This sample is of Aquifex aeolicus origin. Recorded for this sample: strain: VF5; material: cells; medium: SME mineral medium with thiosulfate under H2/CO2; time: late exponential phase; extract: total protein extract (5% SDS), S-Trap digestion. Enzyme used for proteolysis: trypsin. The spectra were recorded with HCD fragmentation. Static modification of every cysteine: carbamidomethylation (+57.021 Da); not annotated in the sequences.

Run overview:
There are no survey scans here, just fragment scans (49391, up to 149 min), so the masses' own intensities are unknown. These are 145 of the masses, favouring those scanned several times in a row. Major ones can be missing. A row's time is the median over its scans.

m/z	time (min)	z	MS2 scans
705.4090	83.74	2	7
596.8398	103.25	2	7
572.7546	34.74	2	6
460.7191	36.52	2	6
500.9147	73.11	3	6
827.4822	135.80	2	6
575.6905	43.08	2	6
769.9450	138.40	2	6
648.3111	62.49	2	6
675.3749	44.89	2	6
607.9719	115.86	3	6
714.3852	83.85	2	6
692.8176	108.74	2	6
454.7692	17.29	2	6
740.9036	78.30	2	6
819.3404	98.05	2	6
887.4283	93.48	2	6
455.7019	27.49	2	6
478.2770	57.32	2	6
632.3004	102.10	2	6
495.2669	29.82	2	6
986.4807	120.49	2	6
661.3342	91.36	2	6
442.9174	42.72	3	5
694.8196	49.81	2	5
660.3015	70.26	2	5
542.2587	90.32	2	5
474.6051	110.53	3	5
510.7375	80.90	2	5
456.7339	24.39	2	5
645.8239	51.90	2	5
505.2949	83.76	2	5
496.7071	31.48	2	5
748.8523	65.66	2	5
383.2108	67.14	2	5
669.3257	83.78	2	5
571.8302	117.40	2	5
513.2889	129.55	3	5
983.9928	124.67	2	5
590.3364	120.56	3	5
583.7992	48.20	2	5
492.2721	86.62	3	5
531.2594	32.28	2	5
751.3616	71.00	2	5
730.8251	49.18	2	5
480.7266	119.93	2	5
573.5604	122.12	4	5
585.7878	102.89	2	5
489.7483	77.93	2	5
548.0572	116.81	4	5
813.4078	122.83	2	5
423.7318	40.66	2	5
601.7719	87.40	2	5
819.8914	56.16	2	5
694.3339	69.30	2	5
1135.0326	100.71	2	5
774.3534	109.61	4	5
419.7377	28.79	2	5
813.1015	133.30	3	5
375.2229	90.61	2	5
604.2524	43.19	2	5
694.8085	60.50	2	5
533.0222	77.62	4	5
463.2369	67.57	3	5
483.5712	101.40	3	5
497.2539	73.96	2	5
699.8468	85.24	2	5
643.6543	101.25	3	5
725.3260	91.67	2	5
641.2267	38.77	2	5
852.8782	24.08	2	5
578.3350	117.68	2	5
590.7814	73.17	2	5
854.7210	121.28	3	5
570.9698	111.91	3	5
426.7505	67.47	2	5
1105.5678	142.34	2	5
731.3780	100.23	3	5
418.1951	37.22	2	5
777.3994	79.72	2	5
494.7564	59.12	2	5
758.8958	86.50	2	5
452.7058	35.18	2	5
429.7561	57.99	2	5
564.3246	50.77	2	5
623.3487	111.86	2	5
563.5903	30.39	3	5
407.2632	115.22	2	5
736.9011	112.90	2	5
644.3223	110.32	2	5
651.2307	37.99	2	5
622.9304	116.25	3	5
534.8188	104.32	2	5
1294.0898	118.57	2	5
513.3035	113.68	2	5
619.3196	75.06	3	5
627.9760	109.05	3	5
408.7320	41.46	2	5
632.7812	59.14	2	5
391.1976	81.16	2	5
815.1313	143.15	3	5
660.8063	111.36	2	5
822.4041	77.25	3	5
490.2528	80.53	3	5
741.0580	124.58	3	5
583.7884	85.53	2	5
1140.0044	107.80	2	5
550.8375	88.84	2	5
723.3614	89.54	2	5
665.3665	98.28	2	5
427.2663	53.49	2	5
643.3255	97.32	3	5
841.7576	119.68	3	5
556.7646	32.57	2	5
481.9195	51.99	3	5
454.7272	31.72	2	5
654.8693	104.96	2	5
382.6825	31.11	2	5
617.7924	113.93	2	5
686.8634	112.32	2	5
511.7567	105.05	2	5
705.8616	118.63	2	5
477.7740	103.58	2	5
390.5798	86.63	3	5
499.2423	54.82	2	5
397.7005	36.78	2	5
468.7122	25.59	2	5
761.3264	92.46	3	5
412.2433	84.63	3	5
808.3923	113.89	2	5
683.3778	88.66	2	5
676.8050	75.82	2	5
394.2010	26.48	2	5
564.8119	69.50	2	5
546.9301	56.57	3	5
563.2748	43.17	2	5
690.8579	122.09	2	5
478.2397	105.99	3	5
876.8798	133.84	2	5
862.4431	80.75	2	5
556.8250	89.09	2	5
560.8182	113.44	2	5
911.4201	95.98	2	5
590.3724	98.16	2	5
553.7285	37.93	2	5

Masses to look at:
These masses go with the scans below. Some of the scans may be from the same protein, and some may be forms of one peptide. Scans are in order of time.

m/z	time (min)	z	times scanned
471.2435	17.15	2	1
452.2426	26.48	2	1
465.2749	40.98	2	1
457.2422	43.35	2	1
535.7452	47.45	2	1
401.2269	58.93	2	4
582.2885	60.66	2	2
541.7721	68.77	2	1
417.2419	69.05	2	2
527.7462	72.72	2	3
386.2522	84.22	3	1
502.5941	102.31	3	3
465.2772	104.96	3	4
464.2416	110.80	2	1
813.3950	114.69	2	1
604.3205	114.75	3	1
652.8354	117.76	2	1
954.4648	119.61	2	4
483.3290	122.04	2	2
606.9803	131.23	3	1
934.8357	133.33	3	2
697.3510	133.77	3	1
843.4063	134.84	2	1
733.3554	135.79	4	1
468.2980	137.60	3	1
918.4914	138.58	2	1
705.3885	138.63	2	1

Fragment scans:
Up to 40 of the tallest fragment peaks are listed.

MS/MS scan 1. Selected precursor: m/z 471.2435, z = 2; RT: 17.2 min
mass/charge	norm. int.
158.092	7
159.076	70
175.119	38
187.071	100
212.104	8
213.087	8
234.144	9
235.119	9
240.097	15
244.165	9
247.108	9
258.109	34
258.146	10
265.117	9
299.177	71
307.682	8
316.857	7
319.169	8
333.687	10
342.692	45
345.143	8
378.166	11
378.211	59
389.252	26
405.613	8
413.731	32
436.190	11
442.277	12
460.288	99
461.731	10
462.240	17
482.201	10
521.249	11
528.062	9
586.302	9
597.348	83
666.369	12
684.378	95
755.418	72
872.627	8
Assigned peaks: 158.092 (y1-NH3), 159.076 (a2), 175.119 (y1), 187.071 (b2), 240.097 (b3-H2O), 258.109 (b3), 299.177 (y5^2), 333.687 (y6-H2O^2), 342.692 (y6^2), 345.143 (b4), 378.211 (y7^2), 389.252 (y3), 413.731 (y8^2), 442.277 (y4-H2O), 460.288 (y4), 462.240 (parent-H2O^2), 482.201 (b5), 597.348 (y5), 666.369 (y6-H2O), 684.378 (y6), 755.418 (y7)
Proposed peptide: DAASHATLR, 99%

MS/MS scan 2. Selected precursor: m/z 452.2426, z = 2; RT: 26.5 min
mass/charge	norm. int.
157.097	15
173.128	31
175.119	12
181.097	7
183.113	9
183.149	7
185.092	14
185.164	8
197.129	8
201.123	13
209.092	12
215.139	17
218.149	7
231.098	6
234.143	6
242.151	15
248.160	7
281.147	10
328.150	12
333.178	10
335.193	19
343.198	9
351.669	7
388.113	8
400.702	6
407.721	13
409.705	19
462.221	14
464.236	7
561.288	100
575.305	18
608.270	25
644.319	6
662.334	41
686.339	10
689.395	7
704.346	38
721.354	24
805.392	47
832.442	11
Assigned peaks: 234.143 (y2), 242.151 (b3), 281.147 (y5^2), 328.150 (internal-TPE), 335.193 (y3), 343.198 (b4), 407.721 (y8-H2O^2), 464.236 (y4), 561.288 (y5), 644.319 (y6-H2O), 662.334 (y6), 832.442 (y8)
Proposed peptide: AGLTPETSK, 99%

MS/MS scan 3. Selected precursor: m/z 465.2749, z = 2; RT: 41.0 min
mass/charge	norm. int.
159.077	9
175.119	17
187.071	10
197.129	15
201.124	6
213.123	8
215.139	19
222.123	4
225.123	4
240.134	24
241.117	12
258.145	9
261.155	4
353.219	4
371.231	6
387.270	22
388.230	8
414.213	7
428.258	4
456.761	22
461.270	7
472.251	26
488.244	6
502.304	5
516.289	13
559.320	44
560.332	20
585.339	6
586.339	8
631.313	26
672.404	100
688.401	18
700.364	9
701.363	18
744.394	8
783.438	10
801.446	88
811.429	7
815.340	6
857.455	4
Assigned peaks: 175.119 (y1), 240.134 (b2-H2O), 241.117 (b2-NH3), 258.145 (b2), 353.219 (b3-H2O), 371.231 (b3), 387.270 (y3), 456.761 (parent-NH3^2), 502.304 (y4), 559.320 (y5), 672.404 (y6), 783.438 (y7-H2O), 801.446 (y7)
Proposed peptide: KEIGDIVR, 99%

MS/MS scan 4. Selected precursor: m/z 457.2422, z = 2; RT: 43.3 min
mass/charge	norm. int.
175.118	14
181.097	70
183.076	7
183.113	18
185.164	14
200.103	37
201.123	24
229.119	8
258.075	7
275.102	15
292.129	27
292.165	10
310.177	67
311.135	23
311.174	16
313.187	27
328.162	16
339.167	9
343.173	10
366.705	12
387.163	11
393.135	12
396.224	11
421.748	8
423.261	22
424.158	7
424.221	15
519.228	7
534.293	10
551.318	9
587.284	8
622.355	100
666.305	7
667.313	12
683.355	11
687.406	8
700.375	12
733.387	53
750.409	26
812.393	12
Assigned peaks: 200.103 (internal-QA), 275.102 (b2-NH3), 292.129 (b2), 292.165 (y2-H2O), 310.177 (y2), 313.187 (internal-AQI), 328.162 (internal-QAQ), 423.261 (y3), 534.293 (y4-NH3), 551.318 (y4), 587.284 (b5-NH3), 622.355 (y5), 733.387 (y6-NH3), 750.409 (y6)
Proposed peptide: YQAQIYK, 99%

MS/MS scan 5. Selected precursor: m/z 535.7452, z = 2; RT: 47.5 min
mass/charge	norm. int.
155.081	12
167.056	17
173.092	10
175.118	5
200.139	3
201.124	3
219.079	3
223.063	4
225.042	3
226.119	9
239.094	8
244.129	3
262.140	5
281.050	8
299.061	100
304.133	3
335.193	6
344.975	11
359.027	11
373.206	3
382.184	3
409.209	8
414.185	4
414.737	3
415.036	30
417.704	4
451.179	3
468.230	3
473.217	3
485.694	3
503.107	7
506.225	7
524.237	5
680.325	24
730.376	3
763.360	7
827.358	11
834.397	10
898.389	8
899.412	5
Assigned peaks: 155.081 (b2-H2O), 173.092 (b2), 226.119 (b3-H2O), 244.129 (b3), 262.140 (y2), 304.133 (internal-M[+15.9949]GV), 382.184 (y7-CH4SO^2), 409.209 (y3), 414.185 (y7^2), 506.225 (y4-H2O), 524.237 (y4), 680.325 (y6), 763.360 (y7-CH4SO), 827.358 (y7), 834.397 (y8-CH4SO)
Proposed peptide: ATAM[+15.9949]GVDFDK, 99%

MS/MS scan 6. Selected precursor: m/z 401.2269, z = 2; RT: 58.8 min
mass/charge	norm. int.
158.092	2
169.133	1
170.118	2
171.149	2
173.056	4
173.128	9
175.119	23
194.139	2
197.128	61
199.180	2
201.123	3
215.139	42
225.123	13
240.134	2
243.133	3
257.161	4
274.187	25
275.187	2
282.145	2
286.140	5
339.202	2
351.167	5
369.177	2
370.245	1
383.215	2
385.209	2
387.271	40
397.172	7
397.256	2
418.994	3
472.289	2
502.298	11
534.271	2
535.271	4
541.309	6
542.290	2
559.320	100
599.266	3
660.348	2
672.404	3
Relative to scan 3, this peptide measures about 128.10 Da lighter. Recurring here: scan 3's y1, y3, y4, y5 and y6. Shifted by that mass: scan 3's b3 to 243.133 (b2 here).
Assigned peaks: 158.092 (y1-NH3), 173.056 (internal-GD), 175.119 (y1), 215.139 (a2), 225.123 (b2-H2O), 243.133 (b2), 257.161 (y2-NH3), 274.187 (y2), 282.145 (b3-H2O), 286.140 (internal-IGD), 370.245 (y3-NH3), 385.209 (internal-GDIV), 387.271 (y3), 397.172 (b4-H2O), 502.298 (y4), 541.309 (y5-H2O), 542.290 (y5-NH3), 559.320 (y5), 672.404 (y6)
Proposed peptide: EIGDIVR, 99%

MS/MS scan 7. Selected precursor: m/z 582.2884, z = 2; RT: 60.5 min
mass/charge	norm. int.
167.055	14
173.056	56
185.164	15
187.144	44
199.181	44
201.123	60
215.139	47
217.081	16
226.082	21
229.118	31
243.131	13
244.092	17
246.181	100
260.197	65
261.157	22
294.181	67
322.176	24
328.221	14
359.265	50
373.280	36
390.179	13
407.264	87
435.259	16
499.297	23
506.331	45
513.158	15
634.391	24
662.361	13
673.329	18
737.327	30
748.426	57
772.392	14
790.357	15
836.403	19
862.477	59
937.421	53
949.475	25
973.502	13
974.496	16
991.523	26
Assigned peaks: 173.056 (b2), 246.181 (y2), 359.265 (y3), 390.179 (internal-NQF), 506.331 (y4), 513.158 (b5-NH3), 634.391 (y5), 862.477 (y7), 973.502 (y8-H2O), 974.496 (y8-NH3), 991.523 (y8)
Proposed peptide: GDENNQFLVK, 99%

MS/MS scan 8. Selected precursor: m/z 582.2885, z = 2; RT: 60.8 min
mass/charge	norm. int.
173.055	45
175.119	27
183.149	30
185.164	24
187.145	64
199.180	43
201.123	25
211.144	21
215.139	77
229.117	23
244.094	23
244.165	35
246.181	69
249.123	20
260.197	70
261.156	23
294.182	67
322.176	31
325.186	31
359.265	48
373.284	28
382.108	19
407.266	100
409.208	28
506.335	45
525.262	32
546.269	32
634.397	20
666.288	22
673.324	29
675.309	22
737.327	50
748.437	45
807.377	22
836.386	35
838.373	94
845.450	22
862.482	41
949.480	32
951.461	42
The same precursor as scan 7 and at about the same time. Recurring here: that scan's b2, y2, y3, y4, y5 and y7.
Assigned peaks: 173.055 (b2), 246.181 (y2), 359.265 (y3), 506.335 (y4), 634.397 (y5), 748.437 (y6), 845.450 (y7-NH3), 862.482 (y7)
Proposed peptide: GDENNQFLVK, 99%

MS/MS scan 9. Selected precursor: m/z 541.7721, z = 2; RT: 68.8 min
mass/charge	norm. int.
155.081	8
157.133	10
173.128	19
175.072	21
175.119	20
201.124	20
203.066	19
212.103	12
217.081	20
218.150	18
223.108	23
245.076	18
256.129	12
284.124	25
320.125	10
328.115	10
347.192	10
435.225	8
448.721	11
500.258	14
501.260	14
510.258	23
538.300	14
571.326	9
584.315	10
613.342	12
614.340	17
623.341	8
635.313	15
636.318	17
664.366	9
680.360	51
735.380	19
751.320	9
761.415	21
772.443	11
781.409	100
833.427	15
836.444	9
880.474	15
Assigned peaks: 175.072 (a2), 201.124 (y2-NH3), 203.066 (b2), 218.150 (y2), 284.124 (b3-H2O), 347.192 (y3), 435.225 (internal-TGLY), 510.258 (y4), 623.341 (y5), 680.360 (y6), 781.409 (y7), 880.474 (y8)
Proposed peptide: DSVTGLYEAK, 99%

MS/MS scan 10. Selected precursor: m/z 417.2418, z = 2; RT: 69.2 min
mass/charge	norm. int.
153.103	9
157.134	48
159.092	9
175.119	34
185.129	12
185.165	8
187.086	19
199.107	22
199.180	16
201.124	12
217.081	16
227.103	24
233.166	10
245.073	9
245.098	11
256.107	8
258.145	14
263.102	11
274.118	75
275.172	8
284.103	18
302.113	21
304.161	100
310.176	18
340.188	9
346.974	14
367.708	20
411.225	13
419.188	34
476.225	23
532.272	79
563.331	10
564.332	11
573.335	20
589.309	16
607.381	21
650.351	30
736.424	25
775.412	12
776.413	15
Assigned peaks: none made
Proposed peptide: unidentified

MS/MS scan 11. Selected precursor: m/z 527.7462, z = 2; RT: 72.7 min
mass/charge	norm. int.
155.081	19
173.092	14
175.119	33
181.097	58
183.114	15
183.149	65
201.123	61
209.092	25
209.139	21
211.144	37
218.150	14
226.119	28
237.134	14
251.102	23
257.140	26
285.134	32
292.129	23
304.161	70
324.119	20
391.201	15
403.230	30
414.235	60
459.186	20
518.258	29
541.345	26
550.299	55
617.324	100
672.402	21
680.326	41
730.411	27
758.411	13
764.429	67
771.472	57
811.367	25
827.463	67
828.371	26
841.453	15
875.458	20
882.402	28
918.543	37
Compared with scan 5, this peptide measures about 16.00 Da lighter. Recurring here: that scan's b2 and y6. Shifted by that mass: that scan's y7 to 811.367.
Assigned peaks: 155.081 (b2-H2O), 173.092 (b2), 226.119 (b3-H2O), 391.201 (y3-H2O), 680.326 (y6), 811.367 (y7), 882.402 (y8)
Proposed peptide: ATAMGVDFDK, 90%

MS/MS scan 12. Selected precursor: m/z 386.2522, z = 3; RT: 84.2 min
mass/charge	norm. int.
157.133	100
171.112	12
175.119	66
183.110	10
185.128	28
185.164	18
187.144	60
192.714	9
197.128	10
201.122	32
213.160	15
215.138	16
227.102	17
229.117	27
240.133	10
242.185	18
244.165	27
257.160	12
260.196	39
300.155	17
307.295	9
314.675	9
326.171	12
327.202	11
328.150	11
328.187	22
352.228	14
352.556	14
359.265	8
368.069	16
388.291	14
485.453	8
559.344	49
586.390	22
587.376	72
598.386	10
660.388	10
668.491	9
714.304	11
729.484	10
Assigned peaks: none made
Proposed peptide: no peptide assigned

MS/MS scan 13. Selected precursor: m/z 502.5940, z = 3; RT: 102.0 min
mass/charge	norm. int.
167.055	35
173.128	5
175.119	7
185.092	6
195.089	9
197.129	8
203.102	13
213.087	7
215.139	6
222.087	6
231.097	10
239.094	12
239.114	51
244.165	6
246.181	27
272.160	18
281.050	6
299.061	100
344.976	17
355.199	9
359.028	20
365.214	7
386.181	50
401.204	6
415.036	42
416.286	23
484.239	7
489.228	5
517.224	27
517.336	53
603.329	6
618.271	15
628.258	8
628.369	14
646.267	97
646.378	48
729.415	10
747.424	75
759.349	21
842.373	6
Assigned peaks: 197.129 (internal-IT-H2O), 203.102 (internal-TE-CO), 213.087 (internal-TE-H2O), 215.139 (internal-IT), 231.097 (internal-TE), 239.114 (b2), 246.181 (y2), 272.160 (internal-TGL), 365.214 (y7-H2O^2), 386.181 (b3), 401.204 (internal-ETGL), 416.286 (y4), 489.228 (a4), 517.224 (b4), 517.336 (y5), 618.271 (a5), 628.258 (b5-H2O), 628.369 (y6-H2O), 646.267 (b5), 646.378 (y6), 729.415 (y7-H2O), 747.424 (y7), 759.349 (b6)
Proposed peptide: THFMEITETGLVK, 99%

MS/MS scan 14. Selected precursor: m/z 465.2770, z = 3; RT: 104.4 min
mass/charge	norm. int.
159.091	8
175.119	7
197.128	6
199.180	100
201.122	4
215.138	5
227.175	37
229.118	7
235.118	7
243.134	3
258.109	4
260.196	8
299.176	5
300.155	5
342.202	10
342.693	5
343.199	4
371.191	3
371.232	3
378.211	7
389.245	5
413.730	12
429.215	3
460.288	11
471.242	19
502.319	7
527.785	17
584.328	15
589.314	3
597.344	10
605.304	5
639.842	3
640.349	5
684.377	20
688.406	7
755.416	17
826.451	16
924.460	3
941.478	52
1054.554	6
Relative to scan 1, this peptide measures about 452.34 Da heavier. Shared peaks include that scan's y4, y5, y5^2, y6, y6^2, y7, y7^2 and y8^2.
Assigned peaks: 175.119 (y1), 197.128 (internal-TL-H2O), 199.180 (a2), 201.122 (internal-ID-CO), 215.138 (internal-TL), 227.175 (b2), 229.118 (internal-ID), 258.109 (internal-DAA), 299.176 (y5^2), 300.155 (internal-IDA), 342.202 (internal-LID), 342.693 (y6^2), 371.191 (internal-IDAA), 378.211 (y7^2), 413.730 (y8^2), 460.288 (y4), 471.242 (y9^2), 527.785 (y10^2), 584.328 (y11^2), 597.344 (y5), 684.377 (y6), 755.416 (y7), 826.451 (y8), 924.460 (y9-NH3), 941.478 (y9), 1054.554 (y10)
Proposed peptide: IILIDAASHATLR, 99%

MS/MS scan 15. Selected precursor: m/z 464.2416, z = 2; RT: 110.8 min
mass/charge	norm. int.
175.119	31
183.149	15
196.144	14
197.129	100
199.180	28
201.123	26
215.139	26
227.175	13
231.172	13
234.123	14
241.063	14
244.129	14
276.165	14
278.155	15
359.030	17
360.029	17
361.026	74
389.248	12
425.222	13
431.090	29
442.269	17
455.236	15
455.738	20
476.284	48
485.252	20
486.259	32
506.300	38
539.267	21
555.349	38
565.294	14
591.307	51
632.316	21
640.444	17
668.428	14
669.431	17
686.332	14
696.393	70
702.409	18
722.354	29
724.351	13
Assigned peaks: 278.155 (y2), 425.222 (y3), 455.236 (parent-H2O^2), 485.252 (b4-H2O), 539.267 (y4), 632.316 (b5-H2O), 686.332 (y5)
Proposed peptide: QLFNFMK, 75%
Probable co-eluting peptide: KDVVILMDSLTR, 3+, precursor 463.93. Ions: 175.119 (y1), 244.129 (b2), 276.165 (y2), 389.248 (y3), 442.269 (b4), 476.284 (y4), 555.349 (b5), 591.307 (y5), 722.354 (y6)

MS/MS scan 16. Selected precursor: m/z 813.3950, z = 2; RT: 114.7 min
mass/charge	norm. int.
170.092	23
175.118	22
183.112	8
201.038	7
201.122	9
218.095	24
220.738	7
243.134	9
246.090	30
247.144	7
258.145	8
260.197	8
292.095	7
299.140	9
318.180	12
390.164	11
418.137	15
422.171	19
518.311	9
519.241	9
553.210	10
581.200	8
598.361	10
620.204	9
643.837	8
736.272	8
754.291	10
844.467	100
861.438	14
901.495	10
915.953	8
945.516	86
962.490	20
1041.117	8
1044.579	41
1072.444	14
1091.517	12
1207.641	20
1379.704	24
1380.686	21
Assigned peaks: 175.118 (y1), 183.112 (internal-VT-H2O), 201.122 (internal-VT), 218.095 (a2), 246.090 (b2), 247.144 (internal-VF), 418.137 (b4), 518.311 (y4), 581.200 (b5), 844.467 (y7), 945.516 (y8), 1044.579 (y9), 1207.641 (y10), 1379.704 (y12)
Proposed peptide: NMGDYVTPQTPVFR via the M+1 peak, 99%

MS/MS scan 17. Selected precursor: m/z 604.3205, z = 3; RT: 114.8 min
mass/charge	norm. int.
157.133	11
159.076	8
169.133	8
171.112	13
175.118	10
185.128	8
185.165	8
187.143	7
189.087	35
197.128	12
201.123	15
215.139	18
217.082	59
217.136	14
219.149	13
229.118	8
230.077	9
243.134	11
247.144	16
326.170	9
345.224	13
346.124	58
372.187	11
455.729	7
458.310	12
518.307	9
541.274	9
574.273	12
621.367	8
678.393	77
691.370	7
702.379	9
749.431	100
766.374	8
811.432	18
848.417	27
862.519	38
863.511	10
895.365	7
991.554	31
Assigned peaks: none made
Proposed peptide: no reliable match

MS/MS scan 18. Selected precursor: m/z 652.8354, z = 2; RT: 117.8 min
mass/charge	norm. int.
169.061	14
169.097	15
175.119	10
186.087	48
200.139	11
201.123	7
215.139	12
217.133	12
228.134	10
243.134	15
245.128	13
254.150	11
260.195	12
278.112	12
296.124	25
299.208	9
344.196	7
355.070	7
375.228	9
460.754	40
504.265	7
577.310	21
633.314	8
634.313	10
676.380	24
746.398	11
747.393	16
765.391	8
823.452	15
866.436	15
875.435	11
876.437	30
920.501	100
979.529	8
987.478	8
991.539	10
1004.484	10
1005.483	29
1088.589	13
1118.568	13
Assigned peaks: 175.119 (y1), 296.124 (b3-H2O), 344.196 (internal-PFV), 460.754 (y8^2), 577.310 (y5), 676.380 (y6), 823.452 (y7), 920.501 (y8), 991.539 (y9), 1088.589 (y10)
Proposed peptide: ESPAPFVTMGLR, 99%

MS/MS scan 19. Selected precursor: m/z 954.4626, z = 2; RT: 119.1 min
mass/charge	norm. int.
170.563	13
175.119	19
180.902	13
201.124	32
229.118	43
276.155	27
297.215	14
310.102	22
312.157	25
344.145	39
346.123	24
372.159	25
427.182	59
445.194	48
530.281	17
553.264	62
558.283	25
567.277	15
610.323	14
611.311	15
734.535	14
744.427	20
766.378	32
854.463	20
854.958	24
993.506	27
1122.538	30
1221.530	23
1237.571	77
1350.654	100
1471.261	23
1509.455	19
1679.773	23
Assigned peaks: 201.124 (a2), 229.118 (b2), 276.155 (y2), 344.145 (b3), 346.123 (internal-EDT), 427.182 (b4-H2O), 445.194 (b4), 530.281 (a5), 553.264 (y4), 558.283 (b5), 766.378 (y6), 993.506 (y8), 1122.538 (y9), 1237.571 (y10), 1350.654 (y11)
Proposed peptide: VEDTILDENLNVNYEK, 99%

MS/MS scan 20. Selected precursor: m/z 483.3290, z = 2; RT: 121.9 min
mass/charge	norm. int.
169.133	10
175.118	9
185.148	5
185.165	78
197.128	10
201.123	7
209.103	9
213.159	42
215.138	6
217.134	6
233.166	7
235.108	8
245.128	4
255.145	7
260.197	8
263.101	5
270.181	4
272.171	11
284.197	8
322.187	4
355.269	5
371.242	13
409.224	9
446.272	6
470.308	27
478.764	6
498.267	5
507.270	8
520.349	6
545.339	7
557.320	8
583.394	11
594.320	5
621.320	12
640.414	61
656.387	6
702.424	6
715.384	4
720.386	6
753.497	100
Assigned peaks: 169.133 (internal-VP-CO), 175.118 (y1), 185.165 (a2), 197.128 (internal-VP), 213.159 (b2), 255.145 (y2-NH3), 270.181 (internal-VLG), 272.171 (y2), 284.197 (internal-LGL), 371.242 (y3), 470.308 (y4), 583.394 (y5), 640.414 (y6), 753.497 (y7)
Proposed peptide: LVLGLVVPR, 99%

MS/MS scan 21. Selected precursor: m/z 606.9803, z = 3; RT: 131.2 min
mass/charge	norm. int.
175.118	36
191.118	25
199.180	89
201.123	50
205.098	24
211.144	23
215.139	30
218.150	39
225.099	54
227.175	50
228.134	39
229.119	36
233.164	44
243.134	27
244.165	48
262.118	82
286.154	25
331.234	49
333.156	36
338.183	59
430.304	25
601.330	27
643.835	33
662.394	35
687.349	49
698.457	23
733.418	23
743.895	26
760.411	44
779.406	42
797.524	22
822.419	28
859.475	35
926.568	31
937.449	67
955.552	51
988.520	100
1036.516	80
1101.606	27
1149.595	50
Assigned peaks: 201.123 (y2-NH3), 205.098 (internal-GF), 218.150 (y2), 225.099 (internal-SH), 262.118 (b3), 331.234 (y3), 333.156 (b4), 338.183 (internal-ISH), 430.304 (y4), 643.835 (y11^2), 662.394 (y6), 687.349 (y12^2), 743.895 (y13^2), 779.406 (y14^2), 822.419 (y7), 937.449 (y8), 1036.516 (y9), 1149.595 (y10)
Proposed peptide: GGFAISHIVDCTMVLAK, 99%

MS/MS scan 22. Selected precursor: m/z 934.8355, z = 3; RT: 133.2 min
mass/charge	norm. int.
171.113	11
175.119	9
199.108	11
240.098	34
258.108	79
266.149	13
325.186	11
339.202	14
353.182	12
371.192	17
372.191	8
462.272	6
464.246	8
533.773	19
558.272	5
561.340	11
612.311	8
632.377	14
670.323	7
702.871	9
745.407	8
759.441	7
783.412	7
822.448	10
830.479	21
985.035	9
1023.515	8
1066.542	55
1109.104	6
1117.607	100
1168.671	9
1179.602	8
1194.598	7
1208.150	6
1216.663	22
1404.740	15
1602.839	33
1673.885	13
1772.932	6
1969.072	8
Assigned peaks: 171.113 (internal-VA), 175.119 (y1), 199.108 (internal-PT), 240.098 (b2-H2O), 258.108 (b2), 266.149 (internal-PPA), 339.202 (internal-QIP), 353.182 (b3-H2O), 371.192 (b3), 462.272 (internal-PPAPV), 533.773 (y8^2), 561.340 (internal-PPAPVV), 670.323 (y5), 702.871 (y11^2), 783.412 (y6), 985.035 (y17^2), 1066.542 (y8), 1109.104 (y20-NH3^2), 1117.607 (y20^2), 1194.598 (y9), 1208.150 (y22-NH3^2), 1216.663 (y22^2), 1404.740 (y11), 1602.839 (y13), 1673.885 (y14), 1772.932 (y15), 1969.072 (y17)
Proposed peptide: EQIPTPPAPVVAPTPLQPWIEQTHR, 99%

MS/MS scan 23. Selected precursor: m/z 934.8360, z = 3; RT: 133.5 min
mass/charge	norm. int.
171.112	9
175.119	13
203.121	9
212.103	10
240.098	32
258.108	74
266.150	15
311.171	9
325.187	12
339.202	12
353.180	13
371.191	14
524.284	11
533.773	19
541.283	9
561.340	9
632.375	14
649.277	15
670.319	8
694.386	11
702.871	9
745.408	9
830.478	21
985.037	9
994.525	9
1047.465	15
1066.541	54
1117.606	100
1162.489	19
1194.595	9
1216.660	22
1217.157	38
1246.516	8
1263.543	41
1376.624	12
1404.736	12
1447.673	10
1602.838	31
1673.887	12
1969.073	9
The same precursor as scan 22 and at about the same time. Recurring here: scan 22's y11, y11^2, y13, y14, y17, y17^2, y20^2 and y22^2.
Assigned peaks: 171.112 (internal-VA), 175.119 (y1), 240.098 (b2-H2O), 258.108 (b2), 266.150 (internal-PPA), 339.202 (internal-QIP), 353.180 (b3-H2O), 371.191 (b3), 533.773 (y8^2), 541.283 (y4), 561.340 (internal-PPAPVV), 670.319 (y5), 702.871 (y11^2), 985.037 (y17^2), 1066.541 (y8), 1117.606 (y20^2), 1194.595 (y9), 1216.660 (y22^2), 1217.157 (y22^2 isotope), 1404.736 (y11), 1602.838 (y13), 1673.887 (y14), 1969.073 (y17)
Proposed peptide: EQIPTPPAPVVAPTPLQPWIEQTHR, 99%
Probable co-eluting peptide: VMPNVNVAVGSGVMAITDNGNLSEEER, 3+, precursor 934.78. Ions: 649.277 (y5), 1047.465 (y9), 1162.489 (y10), 1263.543 (y11), 1376.624 (y12), 1447.673 (y13)

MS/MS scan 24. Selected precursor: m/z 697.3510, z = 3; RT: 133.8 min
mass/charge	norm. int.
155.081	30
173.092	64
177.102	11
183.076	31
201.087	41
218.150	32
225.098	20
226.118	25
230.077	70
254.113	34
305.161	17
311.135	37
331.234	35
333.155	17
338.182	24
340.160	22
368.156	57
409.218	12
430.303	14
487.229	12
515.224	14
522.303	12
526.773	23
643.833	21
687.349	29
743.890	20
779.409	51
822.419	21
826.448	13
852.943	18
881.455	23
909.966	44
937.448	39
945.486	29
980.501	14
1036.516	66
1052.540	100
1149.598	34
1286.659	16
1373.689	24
Relative to scan 21, this peptide measures about 271.11 Da heavier. Recurring here: that scan's y7, y8, y9, y10, y11^2, y12^2, y13^2 and y14^2.
Assigned peaks: 173.092 (a2), 183.076 (b2-H2O), 201.087 (b2), 218.150 (y2), 225.098 (internal-SH), 254.113 (b3-H2O), 311.135 (b4-H2O), 331.234 (y3), 333.155 (internal-AGGF), 338.182 (internal-ISH), 368.156 (b5-H2O), 409.218 (internal-AISH), 430.303 (y4), 515.224 (b6-H2O), 643.833 (y11^2), 687.349 (y12^2), 743.890 (y13^2), 779.409 (y14^2), 822.419 (y7), 852.943 (y15^2), 881.455 (y16^2), 909.966 (y17^2), 937.448 (y8), 945.486 (y18^2), 1036.516 (y9), 1149.598 (y10), 1286.659 (y11), 1373.689 (y12)
Proposed peptide: EAAGGFAISHIVDCTMVLAK, 99%

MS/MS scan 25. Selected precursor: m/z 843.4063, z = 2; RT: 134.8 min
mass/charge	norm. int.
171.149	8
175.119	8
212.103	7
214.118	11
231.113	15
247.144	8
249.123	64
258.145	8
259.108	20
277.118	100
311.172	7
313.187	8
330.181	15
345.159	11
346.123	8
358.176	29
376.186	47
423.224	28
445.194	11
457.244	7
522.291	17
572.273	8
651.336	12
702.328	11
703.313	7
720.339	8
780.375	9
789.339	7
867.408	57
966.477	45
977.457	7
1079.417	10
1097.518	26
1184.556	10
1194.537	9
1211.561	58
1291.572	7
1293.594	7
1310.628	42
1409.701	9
Assigned peaks: 214.118 (internal-VN), 247.144 (internal-FV), 249.123 (a2), 258.145 (y2-H2O), 259.108 (b2-H2O), 277.118 (b2), 313.187 (internal-VVN), 345.159 (internal-VNM), 346.123 (internal-SEE), 358.176 (b3-H2O), 376.186 (b3), 423.224 (y3), 445.194 (internal-VSEE), 457.244 (b4-H2O), 522.291 (y4), 572.273 (b5-NH3), 651.336 (y5), 702.328 (b6-H2O), 703.313 (b6-NH3), 720.339 (b6), 780.375 (y6), 867.408 (y7), 966.477 (y8), 1097.518 (y9), 1194.537 (y10-NH3), 1211.561 (y10), 1293.594 (y11-NH3), 1310.628 (y11), 1409.701 (y12)
Proposed peptide: EFVVNMVSEEVFEK, 99%

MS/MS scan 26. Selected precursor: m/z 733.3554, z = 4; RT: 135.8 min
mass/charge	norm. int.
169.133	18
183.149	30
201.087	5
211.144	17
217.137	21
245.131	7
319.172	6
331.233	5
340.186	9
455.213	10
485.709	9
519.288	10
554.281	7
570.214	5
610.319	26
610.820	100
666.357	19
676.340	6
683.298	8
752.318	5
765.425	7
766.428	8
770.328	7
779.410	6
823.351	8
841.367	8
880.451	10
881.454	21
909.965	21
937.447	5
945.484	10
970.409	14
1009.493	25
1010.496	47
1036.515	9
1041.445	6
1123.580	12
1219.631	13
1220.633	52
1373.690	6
Against scan 24, the neutral mass is about 840.36 Da heavier. Recurring here: that scan's y3, y8, y9, y12, y14^2, y16^2, y17^2 and y18^2. Moved by the same mass: scan 24's b2 to 1041.445 (b10 here).
Assigned peaks: 331.233 (y3), 485.709 (b9^2), 570.214 (b5), 683.298 (b6), 752.318 (b7-H2O), 770.328 (b7), 779.410 (y14^2), 823.351 (b8-H2O), 841.367 (b8), 881.454 (y16^2), 909.965 (y17^2), 937.447 (y8), 945.484 (y18^2), 970.409 (b9), 1036.515 (y9), 1041.445 (b10), 1373.690 (y12)
Proposed peptide: SSHEELSAEAAGGFAISHIVDCTMVLAK, 90%

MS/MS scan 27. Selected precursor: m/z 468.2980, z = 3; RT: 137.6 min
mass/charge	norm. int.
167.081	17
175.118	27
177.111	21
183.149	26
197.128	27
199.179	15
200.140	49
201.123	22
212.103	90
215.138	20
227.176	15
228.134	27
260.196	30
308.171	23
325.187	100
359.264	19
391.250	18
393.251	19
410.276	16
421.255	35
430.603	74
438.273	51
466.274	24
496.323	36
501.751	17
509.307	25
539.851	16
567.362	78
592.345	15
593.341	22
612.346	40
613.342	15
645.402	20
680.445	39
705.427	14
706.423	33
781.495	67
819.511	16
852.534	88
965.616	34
Assigned peaks: 183.149 (a2), 197.128 (internal-TL-H2O), 199.179 (internal-LL-CO), 200.140 (internal-NL-CO), 212.103 (internal-PN), 215.138 (internal-TL), 227.176 (internal-LL), 228.134 (internal-NL), 260.196 (y2), 308.171 (internal-AHV), 325.187 (b3), 359.264 (y3), 391.250 (y7^2), 410.276 (a4), 421.255 (internal-LAHV), 430.603 (y12^3), 438.273 (b4), 496.323 (y4), 509.307 (internal-PNLLA), 539.851 (y10^2), 567.362 (y5), 645.402 (y12^2), 680.445 (y6), 705.427 (b7-H2O), 706.423 (b7-NH3), 781.495 (y7), 852.534 (y8), 965.616 (y9)
Proposed peptide: IPNLLATLAHVIK, 99%

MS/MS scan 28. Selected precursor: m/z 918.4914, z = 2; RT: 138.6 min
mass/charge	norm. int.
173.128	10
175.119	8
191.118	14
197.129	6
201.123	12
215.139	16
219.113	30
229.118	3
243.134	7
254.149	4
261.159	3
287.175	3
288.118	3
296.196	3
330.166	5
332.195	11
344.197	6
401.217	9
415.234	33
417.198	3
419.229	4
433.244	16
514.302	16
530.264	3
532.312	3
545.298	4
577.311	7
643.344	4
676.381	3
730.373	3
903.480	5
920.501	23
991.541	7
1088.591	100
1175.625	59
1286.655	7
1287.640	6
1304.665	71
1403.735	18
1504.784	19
Against scan 18, the neutral mass is about 531.31 Da heavier. Shared peaks include that scan's y1, y5, y6, y8, y9 and y10.
Assigned peaks: 173.128 (internal-TV-CO), 175.119 (y1), 191.118 (a2), 197.129 (internal-IT-H2O), 201.123 (internal-TV), 215.139 (internal-IT), 219.113 (b2), 229.118 (internal-VE), 261.159 (internal-FI), 330.166 (internal-TVE), 332.195 (b3), 344.197 (internal-PFV), 415.234 (b4-H2O), 417.198 (internal-TVES), 433.244 (b4), 514.302 (b5-H2O), 532.312 (b5), 577.311 (y5), 643.344 (b6-H2O), 676.381 (y6), 730.373 (b7-H2O), 903.480 (y8-NH3), 920.501 (y8), 991.541 (y9), 1088.591 (y10), 1175.625 (y11), 1286.655 (y12-H2O), 1287.640 (y12-NH3), 1304.665 (y12), 1403.735 (y13), 1504.784 (y14)
Proposed peptide: AFITVESPAPFVTMGLR, 99%

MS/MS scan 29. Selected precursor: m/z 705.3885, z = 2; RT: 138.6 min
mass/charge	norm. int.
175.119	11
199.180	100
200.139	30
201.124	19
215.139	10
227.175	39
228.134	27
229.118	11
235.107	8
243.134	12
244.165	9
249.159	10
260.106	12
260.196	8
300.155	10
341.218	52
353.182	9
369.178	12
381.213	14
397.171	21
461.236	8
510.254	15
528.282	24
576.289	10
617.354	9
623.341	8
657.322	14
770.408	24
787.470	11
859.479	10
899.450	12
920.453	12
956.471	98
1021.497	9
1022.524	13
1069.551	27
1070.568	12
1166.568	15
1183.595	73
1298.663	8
Assigned peaks: 199.180 (a2), 200.139 (internal-IN-CO), 215.139 (internal-EL-CO), 227.175 (b2), 228.134 (internal-IN), 235.107 (internal-FS), 243.134 (internal-EL), 300.155 (internal-LGE), 341.218 (b3), 381.213 (y3), 528.282 (y4), 623.341 (b6-NH3), 657.322 (y5), 770.408 (y6), 899.450 (y7), 956.471 (y8), 1069.551 (y9), 1166.568 (y10-NH3), 1183.595 (y10)
Proposed peptide: LINLGELEFSFK, 99%

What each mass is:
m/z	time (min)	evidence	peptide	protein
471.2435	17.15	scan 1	DAASHATLR	KaiC domain-containing protein (O66582)
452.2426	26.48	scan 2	AGLTPETSK	aq_928
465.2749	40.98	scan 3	KEIGDIVR	KaiC domain-containing protein (O66582)
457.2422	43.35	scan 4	YQAQIYK	KaiC domain-containing protein (O66582)
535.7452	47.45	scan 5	ATAM[+15.9949]GVDFDK	KaiC domain-containing protein (O66582)
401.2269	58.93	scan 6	EIGDIVR	KaiC domain-containing protein (O66582)
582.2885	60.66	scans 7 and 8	GDENNQFLVK	czcB2
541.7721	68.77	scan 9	DSVTGLYEAK	KaiC domain-containing protein (O66582)
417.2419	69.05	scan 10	no label	-
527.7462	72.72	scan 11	ATAMGVDFDK	KaiC domain-containing protein (O66582)
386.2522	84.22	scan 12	no label	-
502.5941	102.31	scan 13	THFMEITETGLVK	KaiC domain-containing protein (O66582)
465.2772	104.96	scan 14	IILIDAASHATLR	KaiC domain-containing protein (O66582)
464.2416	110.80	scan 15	QLFNFMK (uncertain)	KaiC domain-containing protein (O66582), if the peptide is right
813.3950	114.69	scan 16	NMGDYVTPQTPVFR via the M+1 peak	czcB2
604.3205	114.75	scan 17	no label	-
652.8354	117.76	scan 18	ESPAPFVTMGLR	KaiC domain-containing protein (O66582)
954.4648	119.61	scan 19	VEDTILDENLNVNYEK	aq_928
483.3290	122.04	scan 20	LVLGLVVPR	aq_928
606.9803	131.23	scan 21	GGFAISHIVDCTMVLAK	KaiC domain-containing protein (O66582)
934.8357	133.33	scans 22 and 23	EQIPTPPAPVVAPTPLQPWIEQTHR	ctaA
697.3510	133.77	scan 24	EAAGGFAISHIVDCTMVLAK	KaiC domain-containing protein (O66582)
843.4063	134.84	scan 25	EFVVNMVSEEVFEK	aq_928
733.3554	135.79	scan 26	SSHEELSAEAAGGFAISHIVDCTMVLAK	KaiC domain-containing protein (O66582)
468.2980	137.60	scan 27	IPNLLATLAHVIK	KaiC domain-containing protein (O66582)
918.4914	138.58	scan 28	AFITVESPAPFVTMGLR	KaiC domain-containing protein (O66582)
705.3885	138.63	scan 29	LINLGELEFSFK	czcB2

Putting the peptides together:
- Scans 1, 3, 4, 5, 6, 9, 11, 13, 14, 18, 21, 24, 26, 27 and 28: 14 peptides of KaiC domain-containing protein (aq_204, O66582). These scans cover residues 102-118, 121-130, 135-147, 150-162, 172-181, 211-238, 245-259 and 275-287 of its 293 residues. Scan 15 may belong here too.
- Scans 2, 19, 20 and 25: 4 peptides of Uncharacterized protein aq_928 (aq_928, O67071). These scans cover residues 16-24, 80-93, 111-119 and 158-173 of its 196 residues.
- Scans 7, 8, 16 and 29: 3 peptides of Cation efflux system (CzcB-like) (czcB2, O67350). These scans cover residues 182-207 and 243-252 of its 348 residues.